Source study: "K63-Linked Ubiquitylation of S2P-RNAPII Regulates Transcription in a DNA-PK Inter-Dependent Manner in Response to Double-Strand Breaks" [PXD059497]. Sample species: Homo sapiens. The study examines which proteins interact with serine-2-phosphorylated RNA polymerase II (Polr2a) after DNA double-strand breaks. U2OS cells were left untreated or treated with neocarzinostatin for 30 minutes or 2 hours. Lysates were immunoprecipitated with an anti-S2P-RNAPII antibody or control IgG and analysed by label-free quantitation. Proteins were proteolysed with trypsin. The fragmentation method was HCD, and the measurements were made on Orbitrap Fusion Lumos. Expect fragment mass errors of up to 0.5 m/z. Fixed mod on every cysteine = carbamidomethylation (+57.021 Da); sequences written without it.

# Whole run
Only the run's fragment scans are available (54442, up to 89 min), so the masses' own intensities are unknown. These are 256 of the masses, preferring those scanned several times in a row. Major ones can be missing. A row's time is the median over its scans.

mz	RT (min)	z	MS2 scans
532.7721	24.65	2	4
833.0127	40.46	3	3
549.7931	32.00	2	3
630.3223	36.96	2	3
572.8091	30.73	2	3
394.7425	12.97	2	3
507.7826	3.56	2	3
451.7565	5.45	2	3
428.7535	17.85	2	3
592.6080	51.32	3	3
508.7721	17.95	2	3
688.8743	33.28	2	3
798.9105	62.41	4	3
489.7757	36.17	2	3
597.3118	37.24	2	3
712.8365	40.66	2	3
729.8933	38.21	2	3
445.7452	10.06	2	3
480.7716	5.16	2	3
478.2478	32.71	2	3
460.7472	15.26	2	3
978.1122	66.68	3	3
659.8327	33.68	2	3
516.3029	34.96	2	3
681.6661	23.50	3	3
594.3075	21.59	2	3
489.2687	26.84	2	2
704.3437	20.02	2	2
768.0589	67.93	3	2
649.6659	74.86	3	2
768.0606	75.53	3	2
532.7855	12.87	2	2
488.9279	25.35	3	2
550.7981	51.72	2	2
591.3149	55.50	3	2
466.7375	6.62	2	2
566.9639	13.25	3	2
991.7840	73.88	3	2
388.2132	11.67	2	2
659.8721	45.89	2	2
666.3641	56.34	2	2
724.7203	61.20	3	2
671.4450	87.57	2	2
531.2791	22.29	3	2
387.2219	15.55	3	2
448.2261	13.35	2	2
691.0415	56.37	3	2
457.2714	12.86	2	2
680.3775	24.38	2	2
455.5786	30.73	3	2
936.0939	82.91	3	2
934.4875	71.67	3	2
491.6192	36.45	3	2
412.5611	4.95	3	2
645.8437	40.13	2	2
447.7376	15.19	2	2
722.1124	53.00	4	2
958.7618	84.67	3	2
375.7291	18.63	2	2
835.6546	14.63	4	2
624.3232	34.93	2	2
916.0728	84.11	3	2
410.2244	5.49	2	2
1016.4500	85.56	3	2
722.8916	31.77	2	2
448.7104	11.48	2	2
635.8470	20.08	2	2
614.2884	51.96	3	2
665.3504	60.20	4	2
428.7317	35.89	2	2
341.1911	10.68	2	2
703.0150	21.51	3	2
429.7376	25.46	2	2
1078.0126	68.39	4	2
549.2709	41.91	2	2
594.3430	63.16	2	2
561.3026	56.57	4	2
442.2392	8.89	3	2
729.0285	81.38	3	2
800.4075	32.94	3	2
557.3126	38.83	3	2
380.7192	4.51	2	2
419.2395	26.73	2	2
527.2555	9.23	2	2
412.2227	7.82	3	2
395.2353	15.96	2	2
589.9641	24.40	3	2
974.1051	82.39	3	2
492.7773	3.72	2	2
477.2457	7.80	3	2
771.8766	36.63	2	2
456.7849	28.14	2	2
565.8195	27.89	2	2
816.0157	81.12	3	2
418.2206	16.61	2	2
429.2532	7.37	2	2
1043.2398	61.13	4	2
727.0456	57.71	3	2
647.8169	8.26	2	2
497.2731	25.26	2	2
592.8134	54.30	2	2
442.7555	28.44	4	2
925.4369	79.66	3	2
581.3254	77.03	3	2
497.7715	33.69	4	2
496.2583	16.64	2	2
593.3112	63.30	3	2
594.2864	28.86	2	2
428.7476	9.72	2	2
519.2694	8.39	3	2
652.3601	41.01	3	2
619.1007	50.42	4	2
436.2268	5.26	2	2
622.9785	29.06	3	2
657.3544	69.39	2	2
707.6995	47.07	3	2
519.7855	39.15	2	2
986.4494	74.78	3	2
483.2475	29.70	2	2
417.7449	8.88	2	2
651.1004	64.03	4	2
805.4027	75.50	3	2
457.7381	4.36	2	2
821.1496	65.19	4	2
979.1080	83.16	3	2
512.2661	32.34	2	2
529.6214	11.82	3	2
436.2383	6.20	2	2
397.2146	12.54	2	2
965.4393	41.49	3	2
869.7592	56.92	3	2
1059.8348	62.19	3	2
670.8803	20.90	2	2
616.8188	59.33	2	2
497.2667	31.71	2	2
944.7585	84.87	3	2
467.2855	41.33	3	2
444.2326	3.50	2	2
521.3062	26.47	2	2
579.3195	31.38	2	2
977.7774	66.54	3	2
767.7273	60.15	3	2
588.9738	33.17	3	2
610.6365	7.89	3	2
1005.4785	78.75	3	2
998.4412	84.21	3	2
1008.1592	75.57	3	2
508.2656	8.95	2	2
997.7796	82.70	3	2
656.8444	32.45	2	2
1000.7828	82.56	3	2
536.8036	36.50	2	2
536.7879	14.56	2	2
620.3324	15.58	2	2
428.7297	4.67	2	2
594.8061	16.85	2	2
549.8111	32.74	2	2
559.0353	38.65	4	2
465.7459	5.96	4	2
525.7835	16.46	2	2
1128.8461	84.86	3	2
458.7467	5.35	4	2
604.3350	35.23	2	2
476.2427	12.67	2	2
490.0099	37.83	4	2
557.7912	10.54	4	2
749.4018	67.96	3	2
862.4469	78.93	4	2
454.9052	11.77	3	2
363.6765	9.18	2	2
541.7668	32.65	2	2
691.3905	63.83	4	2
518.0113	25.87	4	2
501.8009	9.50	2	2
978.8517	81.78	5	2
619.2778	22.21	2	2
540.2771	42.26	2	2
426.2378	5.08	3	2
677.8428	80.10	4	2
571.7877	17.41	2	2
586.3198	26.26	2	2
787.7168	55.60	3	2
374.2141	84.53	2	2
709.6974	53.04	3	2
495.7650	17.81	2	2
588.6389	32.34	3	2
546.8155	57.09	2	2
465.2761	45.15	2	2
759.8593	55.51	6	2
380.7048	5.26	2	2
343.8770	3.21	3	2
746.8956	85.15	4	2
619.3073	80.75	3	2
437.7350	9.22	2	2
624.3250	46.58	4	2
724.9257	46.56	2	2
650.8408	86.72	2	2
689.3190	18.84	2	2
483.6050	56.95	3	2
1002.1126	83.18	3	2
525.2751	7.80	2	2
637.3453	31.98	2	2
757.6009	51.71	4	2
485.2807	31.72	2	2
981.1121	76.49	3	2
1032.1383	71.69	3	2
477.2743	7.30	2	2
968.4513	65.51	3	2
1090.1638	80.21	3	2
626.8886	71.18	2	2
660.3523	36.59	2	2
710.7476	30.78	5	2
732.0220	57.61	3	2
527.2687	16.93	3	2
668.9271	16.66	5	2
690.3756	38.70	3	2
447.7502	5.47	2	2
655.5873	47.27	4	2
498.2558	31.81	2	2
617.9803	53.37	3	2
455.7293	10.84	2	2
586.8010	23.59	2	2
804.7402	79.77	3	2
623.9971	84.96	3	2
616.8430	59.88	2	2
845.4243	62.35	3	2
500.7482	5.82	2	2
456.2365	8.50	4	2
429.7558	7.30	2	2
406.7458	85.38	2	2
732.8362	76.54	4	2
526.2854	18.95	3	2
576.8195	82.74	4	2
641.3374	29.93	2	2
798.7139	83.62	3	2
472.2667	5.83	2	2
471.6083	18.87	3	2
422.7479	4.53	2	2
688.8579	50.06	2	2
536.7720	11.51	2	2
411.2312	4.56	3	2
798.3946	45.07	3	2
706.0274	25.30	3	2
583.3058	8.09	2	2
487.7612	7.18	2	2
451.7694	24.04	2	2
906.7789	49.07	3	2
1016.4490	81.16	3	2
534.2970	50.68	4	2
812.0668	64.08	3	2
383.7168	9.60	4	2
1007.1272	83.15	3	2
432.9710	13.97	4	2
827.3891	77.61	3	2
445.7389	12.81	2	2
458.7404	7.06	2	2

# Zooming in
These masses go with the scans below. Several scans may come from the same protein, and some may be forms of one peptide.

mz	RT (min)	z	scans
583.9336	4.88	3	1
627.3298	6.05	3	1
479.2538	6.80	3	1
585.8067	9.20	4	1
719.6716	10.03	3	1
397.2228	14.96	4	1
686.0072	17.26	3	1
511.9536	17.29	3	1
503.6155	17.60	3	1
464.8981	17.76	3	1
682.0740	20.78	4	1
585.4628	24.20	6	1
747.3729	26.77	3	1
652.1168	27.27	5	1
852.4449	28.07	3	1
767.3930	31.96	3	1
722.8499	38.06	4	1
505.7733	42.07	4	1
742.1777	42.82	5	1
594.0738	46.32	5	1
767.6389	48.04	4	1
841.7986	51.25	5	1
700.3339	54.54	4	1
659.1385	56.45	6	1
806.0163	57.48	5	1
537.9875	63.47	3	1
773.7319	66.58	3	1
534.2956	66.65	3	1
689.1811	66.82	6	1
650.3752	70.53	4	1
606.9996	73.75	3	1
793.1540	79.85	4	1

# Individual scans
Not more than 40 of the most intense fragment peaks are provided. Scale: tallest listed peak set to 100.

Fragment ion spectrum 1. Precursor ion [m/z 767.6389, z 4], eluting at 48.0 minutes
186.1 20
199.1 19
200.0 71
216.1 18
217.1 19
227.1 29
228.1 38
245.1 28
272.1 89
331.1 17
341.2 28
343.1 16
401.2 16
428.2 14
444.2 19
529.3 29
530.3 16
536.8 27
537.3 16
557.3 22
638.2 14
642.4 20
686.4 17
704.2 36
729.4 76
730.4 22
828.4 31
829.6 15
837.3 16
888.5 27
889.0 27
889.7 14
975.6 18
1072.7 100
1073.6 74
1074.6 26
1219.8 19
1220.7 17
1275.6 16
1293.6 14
Interpretation: NLDTKNYDSKIPENSEFPFVSLKEPR (0.99)
Protein: Lysine-specific demethylase RSBN1L (RSBN1L, Q6PCB5)
Explained peaks:
* 272.1 = y2
* 401.2 = y3
* 529.3 = y4
* 642.4 = y5
* 729.4 = y6
* 828.4 = y7
* 975.6 = y8
* 1072.7 = y9
* 536.8 = y9++
* 1219.8 = y10
* 888.5 = y15++
* 228.1 = b2
* 343.1 = b3
* 444.2 = b4
* 686.4 = b6
* 1275.6 = b11-NH3
* 200.0 = a2
* 730.4 = y6 iso1
* 1073.6 = y9 iso1
* 1220.7 = y10 iso1

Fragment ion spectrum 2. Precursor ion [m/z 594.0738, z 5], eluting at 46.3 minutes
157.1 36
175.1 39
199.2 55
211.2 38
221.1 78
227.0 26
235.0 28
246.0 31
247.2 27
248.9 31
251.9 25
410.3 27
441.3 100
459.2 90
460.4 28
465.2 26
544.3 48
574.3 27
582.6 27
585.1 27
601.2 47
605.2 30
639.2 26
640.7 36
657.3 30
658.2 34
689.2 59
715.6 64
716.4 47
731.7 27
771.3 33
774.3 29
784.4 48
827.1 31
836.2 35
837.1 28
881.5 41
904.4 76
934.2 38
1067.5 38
Interpretation: YNHETECITFLKDFTYSKDDFHR (0.99)
Protein: Oxysterols receptor LXR-beta (NR1H2, P55055)
Explained peaks:
* 175.1 = y1
* 459.2 = y3
* 574.3 = y4
* 689.2 = y5
* 904.4 = y7
* 1067.5 = y8
* 715.6 = y11++
* 836.2 = y13++
* 640.7 = y15+++
* 731.7 = y17+++
* 544.3 = b4
* 774.3 = b6
* 934.2 = b7
* 157.1 = y1-H2O
* 441.3 = y3-H2O
* 460.4 = y3 iso1

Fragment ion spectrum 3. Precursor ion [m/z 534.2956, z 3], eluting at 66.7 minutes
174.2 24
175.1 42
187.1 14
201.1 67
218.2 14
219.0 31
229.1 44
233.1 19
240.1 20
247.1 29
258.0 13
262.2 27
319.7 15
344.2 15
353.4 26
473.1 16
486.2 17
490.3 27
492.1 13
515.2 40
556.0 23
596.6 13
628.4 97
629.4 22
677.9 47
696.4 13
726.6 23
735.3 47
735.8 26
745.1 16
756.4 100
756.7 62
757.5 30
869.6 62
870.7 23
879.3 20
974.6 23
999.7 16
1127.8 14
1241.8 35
Interpretation: MDLDEQLKILNLR (0.99)
Protein: Transcription elongation factor SPT5 (SUPT5H, O00267)
Explained peaks:
* 175.1 = y1
* 515.2 = y4
* 628.4 = y5
* 756.4 = y6
* 869.6 = y7
* 1241.8 = y10
* 677.9 = y11++
* 735.3 = y12++
* 247.1 = b2
* 726.6 = y12-H2O++
* 229.1 = b2-H2O
* 219.0 = a2
* 629.4 = y5 iso1
* 870.7 = y7 iso1

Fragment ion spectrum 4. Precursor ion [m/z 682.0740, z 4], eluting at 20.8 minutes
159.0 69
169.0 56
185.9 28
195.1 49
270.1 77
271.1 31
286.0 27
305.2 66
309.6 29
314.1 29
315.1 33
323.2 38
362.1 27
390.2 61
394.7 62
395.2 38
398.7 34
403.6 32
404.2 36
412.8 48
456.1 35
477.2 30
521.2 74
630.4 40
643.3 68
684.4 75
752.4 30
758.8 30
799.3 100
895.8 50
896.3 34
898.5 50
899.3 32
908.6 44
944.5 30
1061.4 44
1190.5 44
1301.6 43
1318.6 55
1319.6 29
Interpretation: HGKPTDSTPATWKQEYVDYSESAK (0.99)
Protein: H/ACA ribonucleoprotein complex subunit DKC1 (DKC1, O60832)
Explained peaks:
* 305.2 = y3
* 684.4 = y6
* 799.3 = y7
* 898.5 = y8
* 1061.4 = y9
* 1190.5 = y10
* 1318.6 = y11
* 195.1 = b2
* 323.2 = b3
* 362.1 = b7++
* 412.8 = b8++
* 643.3 = b17+++
* 309.6 = b6-H2O++
* 521.2 = y5 or b5
* 159.0 = imm(W)
* 899.3 = y8 iso1
* 1319.6 = y11 iso1

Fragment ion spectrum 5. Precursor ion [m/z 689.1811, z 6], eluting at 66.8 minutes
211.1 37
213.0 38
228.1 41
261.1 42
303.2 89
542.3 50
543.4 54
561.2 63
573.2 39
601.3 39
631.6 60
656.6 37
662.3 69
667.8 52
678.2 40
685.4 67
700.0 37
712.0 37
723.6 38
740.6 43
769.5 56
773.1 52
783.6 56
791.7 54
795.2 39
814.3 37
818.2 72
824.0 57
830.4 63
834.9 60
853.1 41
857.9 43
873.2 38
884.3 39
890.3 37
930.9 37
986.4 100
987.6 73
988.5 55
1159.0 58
Interpretation: unknown

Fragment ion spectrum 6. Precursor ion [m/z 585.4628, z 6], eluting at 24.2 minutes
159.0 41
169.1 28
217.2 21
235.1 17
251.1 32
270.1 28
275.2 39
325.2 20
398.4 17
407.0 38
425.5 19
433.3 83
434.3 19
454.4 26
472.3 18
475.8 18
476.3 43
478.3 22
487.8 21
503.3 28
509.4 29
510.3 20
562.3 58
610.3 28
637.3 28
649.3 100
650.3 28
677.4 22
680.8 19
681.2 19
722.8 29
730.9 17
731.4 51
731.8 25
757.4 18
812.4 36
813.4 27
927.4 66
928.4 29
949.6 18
Interpretation: QGLLDKHGKPTDSTPATWKQEYVDYSESAKK (0.90)
Protein: H/ACA ribonucleoprotein complex subunit DKC1 (DKC1, O60832)
Explained peaks:
* 275.2 = y2
* 433.3 = y4
* 217.2 = y4++
* 562.3 = y5
* 649.3 = y6
* 325.2 = y6++
* 812.4 = y7
* 407.0 = y7++
* 927.4 = y8
* 677.4 = y17+++
* 425.5 = b8++
* 169.1 = b2-NH3
* 949.6 = a9
* 730.9 = b20+++ or b14-H2O++
* 159.0 = imm(W)
* 434.3 = y4 iso1
* 650.3 = y6 iso1
* 928.4 = y8 iso1

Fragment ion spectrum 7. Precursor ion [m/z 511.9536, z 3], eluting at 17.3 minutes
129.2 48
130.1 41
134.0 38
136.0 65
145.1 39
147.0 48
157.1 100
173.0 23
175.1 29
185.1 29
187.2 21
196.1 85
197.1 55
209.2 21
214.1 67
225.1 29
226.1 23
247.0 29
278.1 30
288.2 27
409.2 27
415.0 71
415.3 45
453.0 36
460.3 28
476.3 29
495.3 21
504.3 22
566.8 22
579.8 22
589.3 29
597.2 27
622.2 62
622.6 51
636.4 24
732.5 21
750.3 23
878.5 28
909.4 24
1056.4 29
Interpretation: VNVNKIKDFGEAAK selected as M+1 (0.90)
Protein: Serine/threonine-protein phosphatase 1 regulatory subunit 10 (PPP1R10, Q96QC0)
Explained peaks:
* 147.0 = y1
* 145.1 = y3++
* 622.2 = y6
* 214.1 = b2
* 278.1 = b5++
* 129.2 = y1-H2O
* 196.1 = b2-H2O
* 409.2 = b4-H2O

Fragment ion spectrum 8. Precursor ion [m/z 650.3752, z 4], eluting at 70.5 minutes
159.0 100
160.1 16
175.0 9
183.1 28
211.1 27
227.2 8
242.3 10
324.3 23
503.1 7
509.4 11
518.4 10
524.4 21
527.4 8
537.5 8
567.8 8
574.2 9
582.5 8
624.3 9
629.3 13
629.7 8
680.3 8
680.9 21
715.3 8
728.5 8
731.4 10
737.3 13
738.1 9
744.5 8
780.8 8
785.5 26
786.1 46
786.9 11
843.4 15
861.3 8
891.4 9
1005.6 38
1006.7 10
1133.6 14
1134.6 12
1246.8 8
Interpretation: VAKLDTSQWPLLLKNFDKLNVR (0.99)
Protein: H/ACA ribonucleoprotein complex subunit DKC1 (DKC1, O60832)
Explained peaks:
* 175.0 = y1
* 629.3 = y5
* 744.5 = y6
* 891.4 = y7
* 1005.6 = y8
* 503.1 = y8++
* 1133.6 = y9
* 567.8 = y9++
* 1246.8 = y10
* 624.3 = y10++
* 680.9 = y11++
* 737.3 = y12++
* 785.5 = y13++
* 715.3 = b7
* 843.4 = b8
* 159.0 = imm(W)
* 1006.7 = y8 iso1
* 1134.6 = y9 iso1

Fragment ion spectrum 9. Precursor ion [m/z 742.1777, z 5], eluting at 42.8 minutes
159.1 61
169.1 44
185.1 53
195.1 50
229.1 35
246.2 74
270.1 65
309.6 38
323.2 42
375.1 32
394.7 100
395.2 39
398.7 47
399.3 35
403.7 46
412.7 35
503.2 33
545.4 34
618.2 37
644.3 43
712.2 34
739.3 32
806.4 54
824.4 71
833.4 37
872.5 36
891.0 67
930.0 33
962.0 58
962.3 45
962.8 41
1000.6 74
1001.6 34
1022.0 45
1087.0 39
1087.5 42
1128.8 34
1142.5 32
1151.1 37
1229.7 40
Relative to scan 4, the neutral mass is about 981.59 Da heavier. The peaks in common include scan 4's b2, b3 and b8++.
Interpretation: HGKPTDSTPATWKQEYVDYSESAKKEVVAEVVK (0.90)
Protein: H/ACA ribonucleoprotein complex subunit DKC1 (DKC1, O60832)
Explained peaks:
* 246.2 = y2
* 545.4 = y5
* 644.3 = y6
* 872.5 = y8
* 1000.6 = y9
* 1128.8 = y10
* 891.0 = y16++
* 1087.0 = y19++
* 1151.1 = y20++
* 962.0 = y25+++
* 195.1 = b2
* 323.2 = b3
* 824.4 = b8
* 412.7 = b8++
* 618.2 = b6-H2O
* 806.4 = b8-H2O
* 833.4 = y15++ or b15++
* 159.1 = imm(W)
* 1001.6 = y9 iso1

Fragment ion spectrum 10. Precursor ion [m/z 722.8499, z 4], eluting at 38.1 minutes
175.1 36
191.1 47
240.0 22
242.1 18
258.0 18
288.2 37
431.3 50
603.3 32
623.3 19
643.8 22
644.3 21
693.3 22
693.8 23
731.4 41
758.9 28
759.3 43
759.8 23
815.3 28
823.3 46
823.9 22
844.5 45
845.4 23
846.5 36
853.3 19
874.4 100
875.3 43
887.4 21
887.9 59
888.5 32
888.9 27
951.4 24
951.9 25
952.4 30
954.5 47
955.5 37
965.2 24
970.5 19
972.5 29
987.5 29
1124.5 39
Interpretation: RLDGESSELQEQMVEQQQRAEELR (0.90)
Protein: Myosin-14 (MYH14, Q7Z406)
Explained peaks:
* 175.1 = y1
* 288.2 = y2
* 643.8 = y10++
* 693.3 = y11++
* 759.3 = y12++
* 823.3 = y13++
* 887.9 = y14++
* 951.9 = y15++
* 874.4 = b8
* 987.5 = b9
* 970.5 = b9-NH3
* 242.1 = a2
* 875.3 = b8 iso1

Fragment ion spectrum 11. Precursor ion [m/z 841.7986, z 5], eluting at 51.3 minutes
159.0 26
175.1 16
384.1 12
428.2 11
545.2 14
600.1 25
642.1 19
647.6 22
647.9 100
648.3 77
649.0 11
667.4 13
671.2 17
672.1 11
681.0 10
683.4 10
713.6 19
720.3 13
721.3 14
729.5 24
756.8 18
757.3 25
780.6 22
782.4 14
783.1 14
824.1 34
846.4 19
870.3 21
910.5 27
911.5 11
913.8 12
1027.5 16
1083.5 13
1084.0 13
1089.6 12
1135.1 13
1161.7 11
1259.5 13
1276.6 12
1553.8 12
Interpretation: VRSGVMSEKDHMVTMHDVLDAQWLYDNHKDESYLR (0.90)
Protein: H/ACA ribonucleoprotein complex subunit DKC1 (DKC1, O60832)
Explained peaks:
* 175.1 = y1
* 667.4 = y5
* 782.4 = y6
* 910.5 = y7
* 1276.6 = y10
* 1083.5 = y17++
* 846.4 = b8
* 1089.6 = b10
* 545.2 = b10++
* 913.8 = b16++
* 647.9 = b17+++
* 681.0 = b18+++
* 756.8 = b20+++
* 780.6 = b21+++
* 1161.7 = y9 or b21-NH3++
* 1259.5 = y10-NH3 or y20++
* 159.0 = imm(W)
* 911.5 = y7 iso1

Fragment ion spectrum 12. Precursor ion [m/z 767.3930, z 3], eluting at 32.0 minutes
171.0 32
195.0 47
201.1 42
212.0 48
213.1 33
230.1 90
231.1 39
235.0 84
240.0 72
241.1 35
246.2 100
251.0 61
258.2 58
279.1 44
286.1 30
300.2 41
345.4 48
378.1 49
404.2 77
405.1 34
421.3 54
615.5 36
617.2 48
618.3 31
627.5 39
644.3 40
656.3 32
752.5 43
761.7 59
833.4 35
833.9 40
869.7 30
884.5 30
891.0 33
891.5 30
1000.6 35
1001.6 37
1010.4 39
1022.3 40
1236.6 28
Relative to scan 9, the neutral mass is about 1406.69 Da lighter. Recurring here: that scan's y2, y9 and y16++.
Interpretation: QEYVDYSESAKKEVVAEVVK (0.90)
Protein: H/ACA ribonucleoprotein complex subunit DKC1 (DKC1, O60832)
Explained peaks:
* 246.2 = y2
* 345.4 = y3
* 1000.6 = y9
* 833.9 = y15++
* 891.0 = y16++
* 1022.3 = y18++
* 258.2 = b2
* 421.3 = b3
* 627.5 = y17+++ or y6-NH3
* 644.3 = y6 or y12++
* 761.7 = parent-H2O+++

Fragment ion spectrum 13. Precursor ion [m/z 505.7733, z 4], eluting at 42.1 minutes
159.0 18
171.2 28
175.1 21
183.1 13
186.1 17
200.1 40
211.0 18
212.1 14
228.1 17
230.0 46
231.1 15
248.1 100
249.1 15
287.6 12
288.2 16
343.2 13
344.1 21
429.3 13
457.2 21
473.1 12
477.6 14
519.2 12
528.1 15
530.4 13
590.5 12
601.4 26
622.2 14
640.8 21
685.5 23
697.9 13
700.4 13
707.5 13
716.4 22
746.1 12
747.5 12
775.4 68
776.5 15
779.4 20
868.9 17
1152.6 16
Interpretation: GILNDNIKDYVGKNLDTK (0.90)
Protein: Lysine-specific demethylase RSBN1L (RSBN1L, Q6PCB5)
Explained peaks:
* 248.1 = y2
* 590.5 = y5
* 775.4 = y7
* 519.2 = y9++
* 1152.6 = y10
* 640.8 = y11++
* 868.9 = y15++
* 171.2 = b2
* 716.4 = b13++
* 700.4 = y6-H2O
* 776.5 = y7 iso1

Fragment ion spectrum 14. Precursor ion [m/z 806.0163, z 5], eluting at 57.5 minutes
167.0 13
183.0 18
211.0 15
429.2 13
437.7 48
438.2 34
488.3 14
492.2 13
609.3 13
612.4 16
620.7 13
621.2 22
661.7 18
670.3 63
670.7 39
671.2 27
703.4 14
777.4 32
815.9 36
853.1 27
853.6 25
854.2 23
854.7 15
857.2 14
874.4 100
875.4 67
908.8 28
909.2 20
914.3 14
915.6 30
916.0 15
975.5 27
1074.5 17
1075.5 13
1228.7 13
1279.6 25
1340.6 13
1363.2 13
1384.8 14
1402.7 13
Interpretation: RLSHDNMEEKVPWVCPRPLVLPSPLVTPGSNSQER selected as M+1 (0.90)
Protein: Serine/threonine-protein phosphatase 1 regulatory subunit 10 (PPP1R10, Q96QC0)
Explained peaks:
* 777.4 = y7
* 874.4 = y8
* 437.7 = y8++
* 975.5 = y9
* 488.3 = y9++
* 1074.5 = y10
* 609.3 = b5
* 492.2 = b8++
* 620.7 = b10++
* 670.3 = b11++
* 1279.6 = b21++
* 703.4 = y6-NH3
* 875.4 = y8 iso1
* 1075.5 = y10 iso1

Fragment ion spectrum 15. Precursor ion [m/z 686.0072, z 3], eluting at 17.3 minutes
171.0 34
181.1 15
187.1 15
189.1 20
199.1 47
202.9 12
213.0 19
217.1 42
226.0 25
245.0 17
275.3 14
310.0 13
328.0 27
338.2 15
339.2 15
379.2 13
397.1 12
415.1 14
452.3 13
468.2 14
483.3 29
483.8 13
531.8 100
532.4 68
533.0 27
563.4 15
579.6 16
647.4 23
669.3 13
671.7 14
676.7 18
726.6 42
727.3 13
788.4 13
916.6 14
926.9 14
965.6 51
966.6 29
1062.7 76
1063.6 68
Interpretation: ESESESDETPPAAPQLIKK (0.90)
Protein: H/ACA ribonucleoprotein complex subunit DKC1 (DKC1, O60832)
Explained peaks:
* 275.3 = y2
* 726.6 = y6
* 965.6 = y9
* 483.8 = y9++
* 1062.7 = y10
* 531.8 = y10++
* 217.1 = b2
* 199.1 = b2-H2O
* 328.0 = b3-H2O
* 189.1 = a2
* 966.6 = y9 iso1

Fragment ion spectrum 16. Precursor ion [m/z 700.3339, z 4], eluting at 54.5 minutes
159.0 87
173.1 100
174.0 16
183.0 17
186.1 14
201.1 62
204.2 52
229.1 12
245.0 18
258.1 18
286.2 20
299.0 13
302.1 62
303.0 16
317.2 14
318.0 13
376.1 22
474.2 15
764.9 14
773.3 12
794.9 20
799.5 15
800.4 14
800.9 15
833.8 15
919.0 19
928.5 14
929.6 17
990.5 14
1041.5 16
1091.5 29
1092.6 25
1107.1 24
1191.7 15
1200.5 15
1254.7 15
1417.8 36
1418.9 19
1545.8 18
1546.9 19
Interpretation: TAEVWMDEYKQYYYEARPSAIGK (0.99)
Protein: Polypeptide N-acetylgalactosaminyltransferase 16 (GALNT16, Q8N428)
Explained peaks:
* 204.2 = y2
* 317.2 = y3
* 799.5 = y8
* 928.5 = y9
* 1091.5 = y10
* 1254.7 = y11
* 1417.8 = y12
* 1545.8 = y13
* 919.0 = y15++
* 173.1 = b2
* 302.1 = b3
* 201.1 = b4++
* 773.3 = y13++ or b12++
* 159.0 = imm(W)
* 1092.6 = y10 iso1
* 1418.9 = y12 iso1
* 1546.9 = y13 iso1

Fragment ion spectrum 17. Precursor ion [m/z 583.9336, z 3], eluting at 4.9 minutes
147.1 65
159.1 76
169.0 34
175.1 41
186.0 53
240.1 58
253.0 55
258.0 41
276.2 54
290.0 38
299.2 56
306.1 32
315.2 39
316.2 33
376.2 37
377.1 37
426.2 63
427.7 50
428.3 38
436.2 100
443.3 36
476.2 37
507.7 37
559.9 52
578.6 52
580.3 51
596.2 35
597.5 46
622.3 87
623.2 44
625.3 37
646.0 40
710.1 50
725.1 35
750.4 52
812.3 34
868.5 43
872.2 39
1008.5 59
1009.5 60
Interpretation: KGEQNGQEEKWCEK (0.99)
Protein: Mothers against decapentaplegic homolog 3 (SMAD3, P84022)
Explained peaks:
* 147.1 = y1
* 276.2 = y2
* 436.2 = y3
* 622.3 = y4
* 750.4 = y5
* 1008.5 = y7
* 597.5 = y9++
* 186.0 = b2
* 315.2 = b3
* 443.3 = b4
* 159.1 = imm(W)
* 623.2 = y4 iso1

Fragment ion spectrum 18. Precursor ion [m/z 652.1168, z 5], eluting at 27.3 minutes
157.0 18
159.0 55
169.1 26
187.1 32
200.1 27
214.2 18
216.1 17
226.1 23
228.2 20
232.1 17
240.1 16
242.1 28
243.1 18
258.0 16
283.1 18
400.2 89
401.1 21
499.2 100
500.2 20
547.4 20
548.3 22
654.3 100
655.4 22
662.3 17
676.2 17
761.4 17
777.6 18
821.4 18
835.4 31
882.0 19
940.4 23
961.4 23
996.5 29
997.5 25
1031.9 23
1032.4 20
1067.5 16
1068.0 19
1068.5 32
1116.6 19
Interpretation: RQDVPGPASSGAAAASAHAADWNKYDDRLMK (0.90)
Protein: Uveal autoantigen with coiled-coil domains and ankyrin repeats (UACA, Q9BZF9)
Explained peaks:
* 547.4 = y4
* 662.3 = y5
* 940.4 = y7
* 1068.5 = y8
* 961.4 = y16++
* 996.5 = y17++
* 1031.9 = y18++
* 1067.5 = y19++
* 400.2 = b3
* 499.2 = b4
* 821.4 = b8
* 882.0 = y14++ or y26-H2O+++
* 159.0 = imm(W)
* 401.1 = b3 iso1
* 500.2 = b4 iso1

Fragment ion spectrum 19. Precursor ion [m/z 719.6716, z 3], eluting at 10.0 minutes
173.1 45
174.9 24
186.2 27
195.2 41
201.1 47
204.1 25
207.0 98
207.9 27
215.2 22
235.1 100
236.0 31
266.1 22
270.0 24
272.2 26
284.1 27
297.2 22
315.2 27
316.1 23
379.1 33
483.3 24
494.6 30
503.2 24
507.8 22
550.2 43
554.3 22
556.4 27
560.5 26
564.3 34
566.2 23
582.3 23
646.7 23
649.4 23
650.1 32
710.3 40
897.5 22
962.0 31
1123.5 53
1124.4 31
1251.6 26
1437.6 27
Interpretation: YAEDIEGKQSEEEVKGSMK (0.90)
Protein: Chromodomain-helicase-DNA-binding protein 9 (CHD9, Q3L8U1)
Explained peaks:
* 550.2 = y5
* 649.4 = y6
* 1123.5 = y10
* 1251.6 = y11
* 560.5 = y15+++
* 962.0 = y17++
* 235.1 = b2
* 207.0 = a2
* 564.3 = a5
* 1124.4 = y10 iso1

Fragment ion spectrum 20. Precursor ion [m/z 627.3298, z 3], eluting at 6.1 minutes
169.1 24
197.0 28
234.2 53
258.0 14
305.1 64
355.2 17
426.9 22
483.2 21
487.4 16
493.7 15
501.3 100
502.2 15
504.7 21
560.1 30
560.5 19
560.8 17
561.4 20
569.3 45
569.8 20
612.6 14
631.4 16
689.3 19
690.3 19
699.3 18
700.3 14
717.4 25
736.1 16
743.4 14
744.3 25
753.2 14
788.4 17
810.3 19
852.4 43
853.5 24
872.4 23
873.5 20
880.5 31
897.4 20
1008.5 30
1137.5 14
Interpretation: RKEESSYKEIEPVASK (0.90)
Protein: Replication factor C subunit 1 (RFC1, P35251)
Explained peaks:
* 234.2 = y2
* 305.1 = y3
* 501.3 = y5
* 743.4 = y7
* 872.4 = y8
* 717.4 = b6
* 880.5 = b7
* 1008.5 = b8
* 504.7 = b8++
* 1137.5 = b9
* 569.3 = b9++
* 690.3 = b11++
* 788.4 = b13++
* 699.3 = b6-H2O
* 560.5 = b9-H2O++
* 502.2 = y5 iso1

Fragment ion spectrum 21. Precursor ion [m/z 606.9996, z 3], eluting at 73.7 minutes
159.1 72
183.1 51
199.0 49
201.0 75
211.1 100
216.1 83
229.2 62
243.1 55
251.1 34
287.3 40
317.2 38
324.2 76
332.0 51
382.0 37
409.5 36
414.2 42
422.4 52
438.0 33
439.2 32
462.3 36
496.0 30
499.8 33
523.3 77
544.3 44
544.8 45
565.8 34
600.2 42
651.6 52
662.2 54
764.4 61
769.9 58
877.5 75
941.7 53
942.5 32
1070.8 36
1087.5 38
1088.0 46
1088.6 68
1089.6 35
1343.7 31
Interpretation: LDTSQWPLLLKNFDK selected as M+1 (0.99)
Protein: H/ACA ribonucleoprotein complex subunit DKC1 (DKC1, O60832)
Explained peaks:
* 523.3 = y4
* 764.4 = y6
* 877.5 = y7
* 496.0 = y8++
* 1087.5 = y9
* 544.8 = y9++
* 229.2 = b2
* 941.7 = b8
* 211.1 = b2-H2O
* 201.0 = a2
* 159.1 = imm(W)

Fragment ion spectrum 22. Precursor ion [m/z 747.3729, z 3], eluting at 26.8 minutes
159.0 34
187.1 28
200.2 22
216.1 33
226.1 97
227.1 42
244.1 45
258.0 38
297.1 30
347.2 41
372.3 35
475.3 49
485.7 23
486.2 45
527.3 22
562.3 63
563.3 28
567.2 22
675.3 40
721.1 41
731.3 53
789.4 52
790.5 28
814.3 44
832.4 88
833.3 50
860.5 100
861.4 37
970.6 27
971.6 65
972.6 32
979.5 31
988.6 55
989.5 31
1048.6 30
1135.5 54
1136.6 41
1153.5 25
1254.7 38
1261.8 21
Interpretation: KDTEAGETFSSVQANLSKAEK (0.99)
Protein: Replication factor C subunit 1 (RFC1, P35251)
Explained peaks:
* 347.2 = y3
* 475.3 = y4
* 562.3 = y5
* 675.3 = y6
* 789.4 = y7
* 860.5 = y8
* 988.6 = y9
* 1261.8 = y12
* 244.1 = b2
* 731.3 = b7
* 832.4 = b8
* 979.5 = b9
* 1153.5 = b11
* 970.6 = y9-H2O
* 226.1 = b2-H2O
* 527.3 = b5-H2O
* 216.1 = a2
* 563.3 = y5 iso1
* 790.5 = y7 iso1
* 833.3 = b8 iso1
* 861.4 = y8 iso1
* 989.5 = y9 iso1

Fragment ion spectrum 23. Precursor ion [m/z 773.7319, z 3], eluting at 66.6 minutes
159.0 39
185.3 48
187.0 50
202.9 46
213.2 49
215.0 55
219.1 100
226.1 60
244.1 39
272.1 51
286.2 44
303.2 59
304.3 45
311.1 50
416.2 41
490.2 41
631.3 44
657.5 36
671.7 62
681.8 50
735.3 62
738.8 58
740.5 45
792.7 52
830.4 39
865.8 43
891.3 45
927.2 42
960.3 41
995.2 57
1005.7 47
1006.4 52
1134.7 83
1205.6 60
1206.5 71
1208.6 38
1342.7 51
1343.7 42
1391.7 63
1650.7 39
Interpretation: ITKDVICFHAEDFLEVVQR (0.90)
Protein: Lysine-specific demethylase RSBN1L (RSBN1L, Q6PCB5)
Explained peaks:
* 303.2 = y2
* 1005.7 = y8
* 1134.7 = y9
* 1205.6 = y10
* 1342.7 = y11
* 671.7 = y11++
* 215.0 = b2
* 830.4 = b7
* 187.0 = a2
* 1343.7 = y11 iso1

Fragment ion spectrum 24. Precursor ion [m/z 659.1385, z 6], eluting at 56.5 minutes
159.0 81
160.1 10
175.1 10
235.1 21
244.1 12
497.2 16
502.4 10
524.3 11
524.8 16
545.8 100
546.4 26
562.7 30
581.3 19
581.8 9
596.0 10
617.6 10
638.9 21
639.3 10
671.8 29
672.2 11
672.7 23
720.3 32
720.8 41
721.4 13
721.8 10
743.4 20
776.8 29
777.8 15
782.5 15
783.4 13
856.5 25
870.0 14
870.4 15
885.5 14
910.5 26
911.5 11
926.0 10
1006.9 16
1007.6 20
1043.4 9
Compared with scan 11, this peptide measures about 255.17 Da lighter. Recurring here: scan 11's y1, y6 and y7. Moved by the same mass, divided by the ion's charge: that scan's b20+++ to 671.8 (b18+++ here).
Interpretation: SGVMSEKDHMVTMHDVLDAQWLYDNHKDESYLR (0.90)
Protein: H/ACA ribonucleoprotein complex subunit DKC1 (DKC1, O60832)
Explained peaks:
* 175.1 = y1
* 782.5 = y6
* 910.5 = y7
* 524.3 = y8++
* 581.3 = y9++
* 638.9 = y10++
* 720.8 = y11++
* 870.0 = y13++
* 244.1 = b3
* 1006.9 = b18++
* 671.8 = b18+++
* 159.0 = imm(W)
* 911.5 = y7 iso1

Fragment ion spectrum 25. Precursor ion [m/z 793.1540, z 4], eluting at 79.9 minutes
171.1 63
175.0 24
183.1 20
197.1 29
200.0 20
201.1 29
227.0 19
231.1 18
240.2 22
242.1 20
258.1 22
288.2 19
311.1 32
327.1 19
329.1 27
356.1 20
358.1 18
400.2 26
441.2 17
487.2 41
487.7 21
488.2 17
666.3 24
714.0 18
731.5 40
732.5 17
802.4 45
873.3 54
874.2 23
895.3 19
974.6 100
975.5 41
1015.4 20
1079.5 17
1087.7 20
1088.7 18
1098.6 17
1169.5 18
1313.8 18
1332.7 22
Interpretation: VAEQAANDLRAQVTELEDELTAAEDAKLR (0.90)
Protein: Myosin-14 (MYH14, Q7Z406)
Explained peaks:
* 175.0 = y1
* 288.2 = y2
* 487.2 = y4
* 731.5 = y6
* 802.4 = y7
* 873.3 = y8
* 974.6 = y9
* 1087.7 = y10
* 171.1 = b2
* 1098.6 = b20++
* 1313.8 = y12-H2O
* 400.2 = a4 or b8++
* 666.3 = b7-H2O or y12++
* 732.5 = y6 iso1
* 874.2 = y8 iso1
* 975.5 = y9 iso1

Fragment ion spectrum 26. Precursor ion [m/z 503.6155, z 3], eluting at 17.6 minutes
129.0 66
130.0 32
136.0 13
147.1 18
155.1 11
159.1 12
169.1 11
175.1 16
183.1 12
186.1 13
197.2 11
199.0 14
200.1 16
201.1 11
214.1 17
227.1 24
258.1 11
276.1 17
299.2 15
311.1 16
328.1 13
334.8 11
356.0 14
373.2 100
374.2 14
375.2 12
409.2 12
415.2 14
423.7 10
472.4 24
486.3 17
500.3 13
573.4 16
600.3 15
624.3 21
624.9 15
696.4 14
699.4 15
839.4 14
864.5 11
Interpretation: IKEEPVNVNIPEK (0.99)
Protein: Lysine-specific demethylase RSBN1L (RSBN1L, Q6PCB5)
Explained peaks:
* 147.1 = y1
* 276.1 = y2
* 373.2 = y3
* 486.3 = y4
* 600.3 = y5
* 699.4 = y6
* 186.1 = b3++
* 500.3 = b4
* 299.2 = b5++
* 696.4 = b6
* 129.0 = y1-H2O
* 258.1 = y2-H2O
* 214.1 = a2
* 374.2 = y3 iso1

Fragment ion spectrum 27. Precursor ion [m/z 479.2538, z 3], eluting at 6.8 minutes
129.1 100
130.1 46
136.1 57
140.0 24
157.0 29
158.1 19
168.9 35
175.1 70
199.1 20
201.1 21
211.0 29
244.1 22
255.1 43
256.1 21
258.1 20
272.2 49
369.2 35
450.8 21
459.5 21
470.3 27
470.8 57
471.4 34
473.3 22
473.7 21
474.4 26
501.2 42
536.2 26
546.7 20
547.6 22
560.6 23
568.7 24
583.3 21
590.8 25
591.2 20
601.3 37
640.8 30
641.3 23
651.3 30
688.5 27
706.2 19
Interpretation: RVIMERDTYPR (0.99)
Protein: H/ACA ribonucleoprotein complex subunit DKC1 (DKC1, O60832)
Explained peaks:
* 175.1 = y1
* 272.2 = y2
* 536.2 = y4
* 651.3 = y5
* 590.8 = y9++
* 640.8 = y10++
* 369.2 = b3
* 450.8 = b7++
* 501.2 = b8++
* 583.3 = b9++
* 157.0 = y1-H2O
* 129.1 = a1
* 473.3 = parent-H2O+++
* 136.1 = imm(Y)

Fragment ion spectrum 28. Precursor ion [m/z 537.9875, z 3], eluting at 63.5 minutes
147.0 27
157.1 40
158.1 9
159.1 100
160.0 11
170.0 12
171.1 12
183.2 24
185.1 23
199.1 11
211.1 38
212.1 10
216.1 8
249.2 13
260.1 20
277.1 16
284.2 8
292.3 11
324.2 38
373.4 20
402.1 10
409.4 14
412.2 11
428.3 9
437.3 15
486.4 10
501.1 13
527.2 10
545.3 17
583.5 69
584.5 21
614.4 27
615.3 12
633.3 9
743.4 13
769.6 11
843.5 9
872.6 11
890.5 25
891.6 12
Relative to scan 8, the neutral mass is about 986.53 Da lighter. Shared peaks include scan 8's b8. Moved by the same mass, divided by the ion's charge: that scan's y9 to 147.0 (y1 here), y10 to 260.1 (y2 here), y13++ to 292.3 (y5++ here).
Interpretation: VAKLDTSQWPLLLK (0.99)
Protein: H/ACA ribonucleoprotein complex subunit DKC1 (DKC1, O60832)
Explained peaks:
* 147.0 = y1
* 260.1 = y2
* 373.4 = y3
* 486.4 = y4
* 583.5 = y5
* 292.3 = y5++
* 769.6 = y6
* 171.1 = b2
* 412.2 = b4
* 527.2 = b5
* 843.5 = b8
* 159.1 = imm(W)
* 584.5 = y5 iso1

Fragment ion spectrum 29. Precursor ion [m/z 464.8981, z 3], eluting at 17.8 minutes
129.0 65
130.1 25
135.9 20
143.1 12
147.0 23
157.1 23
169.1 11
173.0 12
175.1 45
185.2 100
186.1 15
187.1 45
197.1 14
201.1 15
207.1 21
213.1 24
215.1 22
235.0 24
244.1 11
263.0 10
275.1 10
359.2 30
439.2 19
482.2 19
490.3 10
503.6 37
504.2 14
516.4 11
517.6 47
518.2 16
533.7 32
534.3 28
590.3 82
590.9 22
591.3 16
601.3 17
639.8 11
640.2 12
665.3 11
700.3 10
Interpretation: none found

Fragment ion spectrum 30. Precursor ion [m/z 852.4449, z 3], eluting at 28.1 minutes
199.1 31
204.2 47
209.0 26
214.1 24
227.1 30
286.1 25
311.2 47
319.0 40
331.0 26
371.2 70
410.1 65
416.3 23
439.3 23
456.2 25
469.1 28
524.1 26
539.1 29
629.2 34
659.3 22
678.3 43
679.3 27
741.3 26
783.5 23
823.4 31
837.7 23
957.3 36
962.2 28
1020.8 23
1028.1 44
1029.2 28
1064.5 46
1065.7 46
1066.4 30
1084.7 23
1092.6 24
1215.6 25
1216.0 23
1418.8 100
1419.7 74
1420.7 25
Interpretation: IKEEPVNVNIPEKTTALNNMDGK selected as M+1 (0.90)
Protein: Lysine-specific demethylase RSBN1L (RSBN1L, Q6PCB5)
Explained peaks:
* 204.2 = y2
* 319.0 = y3
* 678.3 = y6
* 1064.5 = y10
* 1418.8 = y13
* 823.4 = y15++
* 1028.1 = y19++
* 1092.6 = y20++
* 371.2 = b3
* 1215.6 = b11-H2O
* 214.1 = a2
* 1419.7 = y13 iso1

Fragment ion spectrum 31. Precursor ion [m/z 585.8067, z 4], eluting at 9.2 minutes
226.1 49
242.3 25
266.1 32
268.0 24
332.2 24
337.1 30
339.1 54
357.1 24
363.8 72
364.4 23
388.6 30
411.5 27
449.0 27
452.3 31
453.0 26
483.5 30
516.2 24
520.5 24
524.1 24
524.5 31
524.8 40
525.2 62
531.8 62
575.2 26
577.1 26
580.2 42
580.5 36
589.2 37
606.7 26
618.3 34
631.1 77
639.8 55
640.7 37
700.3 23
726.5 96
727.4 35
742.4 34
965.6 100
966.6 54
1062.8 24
Relative to scan 15, the neutral mass is about 284.20 Da heavier. The peaks in common include that scan's y6, y9, y10 and y10++.
Interpretation: KRESESESDETPPAAPQLIKK (0.90)
Protein: H/ACA ribonucleoprotein complex subunit DKC1 (DKC1, O60832)
Explained peaks:
* 726.5 = y6
* 363.8 = y6++
* 965.6 = y9
* 1062.8 = y10
* 531.8 = y10++
* 524.8 = b9++
* 589.2 = b10++
* 639.8 = b11++
* 700.3 = b6-NH3
* 242.3 = b4-H2O++ or y4-H2O++
* 388.6 = y3 or y11+++
* 483.5 = y9++ or y4-H2O
* 727.4 = y6 iso1
* 966.6 = y9 iso1

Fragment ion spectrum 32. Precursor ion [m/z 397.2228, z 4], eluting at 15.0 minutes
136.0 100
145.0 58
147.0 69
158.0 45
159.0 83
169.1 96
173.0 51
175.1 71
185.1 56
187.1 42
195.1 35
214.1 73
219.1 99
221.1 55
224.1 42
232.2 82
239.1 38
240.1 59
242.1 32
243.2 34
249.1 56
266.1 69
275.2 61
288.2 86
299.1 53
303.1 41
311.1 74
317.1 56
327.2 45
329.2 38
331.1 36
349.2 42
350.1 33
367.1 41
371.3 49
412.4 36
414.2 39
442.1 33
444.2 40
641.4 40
Interpretation: SGSLPVGTFVQTHKK (0.99)
Protein: Transcription elongation factor A N-terminal and central domain-containing protein 2 (TCEANC2, Q96MN5)
Explained peaks:
* 147.0 = y1
* 275.2 = y2
* 412.4 = y3
* 641.4 = y5
* 444.2 = y7++
* 145.0 = b2
* 232.2 = b3
* 442.1 = b5

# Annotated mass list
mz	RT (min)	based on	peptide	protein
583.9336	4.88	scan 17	KGEQNGQEEKWCEK	SMAD3
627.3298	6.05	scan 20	RKEESSYKEIEPVASK	RFC1
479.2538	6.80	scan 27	RVIMERDTYPR	DKC1
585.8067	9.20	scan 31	KRESESESDETPPAAPQLIKK	DKC1
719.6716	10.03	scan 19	YAEDIEGKQSEEEVKGSMK	CHD9
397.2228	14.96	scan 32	SGSLPVGTFVQTHKK	TCEANC2
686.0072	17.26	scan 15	ESESESDETPPAAPQLIKK	DKC1
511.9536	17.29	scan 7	VNVNKIKDFGEAAK selected as M+1	PPP1R10
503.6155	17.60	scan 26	IKEEPVNVNIPEK	RSBN1L
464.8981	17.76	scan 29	not assigned	-
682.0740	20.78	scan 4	HGKPTDSTPATWKQEYVDYSESAK	DKC1
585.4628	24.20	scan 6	QGLLDKHGKPTDSTPATWKQEYVDYSESAKK	DKC1
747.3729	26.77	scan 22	KDTEAGETFSSVQANLSKAEK	RFC1
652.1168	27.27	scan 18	RQDVPGPASSGAAAASAHAADWNKYDDRLMK	UACA
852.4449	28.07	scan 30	IKEEPVNVNIPEKTTALNNMDGK selected as M+1	RSBN1L
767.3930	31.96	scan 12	QEYVDYSESAKKEVVAEVVK	DKC1
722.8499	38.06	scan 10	RLDGESSELQEQMVEQQQRAEELR	MYH14
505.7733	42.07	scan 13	GILNDNIKDYVGKNLDTK	RSBN1L
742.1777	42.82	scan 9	HGKPTDSTPATWKQEYVDYSESAKKEVVAEVVK	DKC1
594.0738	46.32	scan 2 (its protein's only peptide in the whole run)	YNHETECITFLKDFTYSKDDFHR	NR1H2 (rests on one peptide)
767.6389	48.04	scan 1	NLDTKNYDSKIPENSEFPFVSLKEPR	RSBN1L
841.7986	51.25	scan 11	VRSGVMSEKDHMVTMHDVLDAQWLYDNHKDESYLR	DKC1
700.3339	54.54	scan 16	TAEVWMDEYKQYYYEARPSAIGK	GALNT16
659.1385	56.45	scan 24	SGVMSEKDHMVTMHDVLDAQWLYDNHKDESYLR	DKC1
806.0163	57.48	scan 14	RLSHDNMEEKVPWVCPRPLVLPSPLVTPGSNSQER selected as M+1	PPP1R10
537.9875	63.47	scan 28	VAKLDTSQWPLLLK	DKC1
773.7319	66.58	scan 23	ITKDVICFHAEDFLEVVQR	RSBN1L
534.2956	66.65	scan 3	MDLDEQLKILNLR	SUPT5H
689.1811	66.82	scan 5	not assigned	-
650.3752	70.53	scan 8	VAKLDTSQWPLLLKNFDKLNVR	DKC1
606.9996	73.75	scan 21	LDTSQWPLLLKNFDK selected as M+1	DKC1
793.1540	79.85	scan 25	VAEQAANDLRAQVTELEDELTAAEDAKLR	MYH14

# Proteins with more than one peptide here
- Scans 1, 13, 23, 26 and 30: 5 peptides of Lysine-specific demethylase RSBN1L (RSBN1L, Q6PCB5). These scans cover residues 294-332, 604-622 and 762-784 of its 846 residues.
- Scans 4, 6, 8, 9, 11, 12, 15, 21, 24, 27, 28 and 31: 12 peptides of H/ACA ribonucleoprotein complex subunit DKC1 (DKC1, O60832). These scans cover residues 44-65, 249-283, 368-378, 395-433 and 448-468 of its 514 residues.
- Scans 7 and 14: 2 peptides of Serine/threonine-protein phosphatase 1 regulatory subunit 10 (PPP1R10, Q96QC0). These scans cover residues 421-434 and 449-483 of its 940 residues.
- Scans 10 and 25: 2 peptides of Myosin-14 (MYH14, Q7Z406). These scans cover residues 1076-1099 and 1553-1581 of its 1995 residues.
- Scans 20 and 22: 2 peptides of Replication factor C subunit 1 (RFC1, P35251). These scans cover residues 243-263 and 324-339 of its 1148 residues.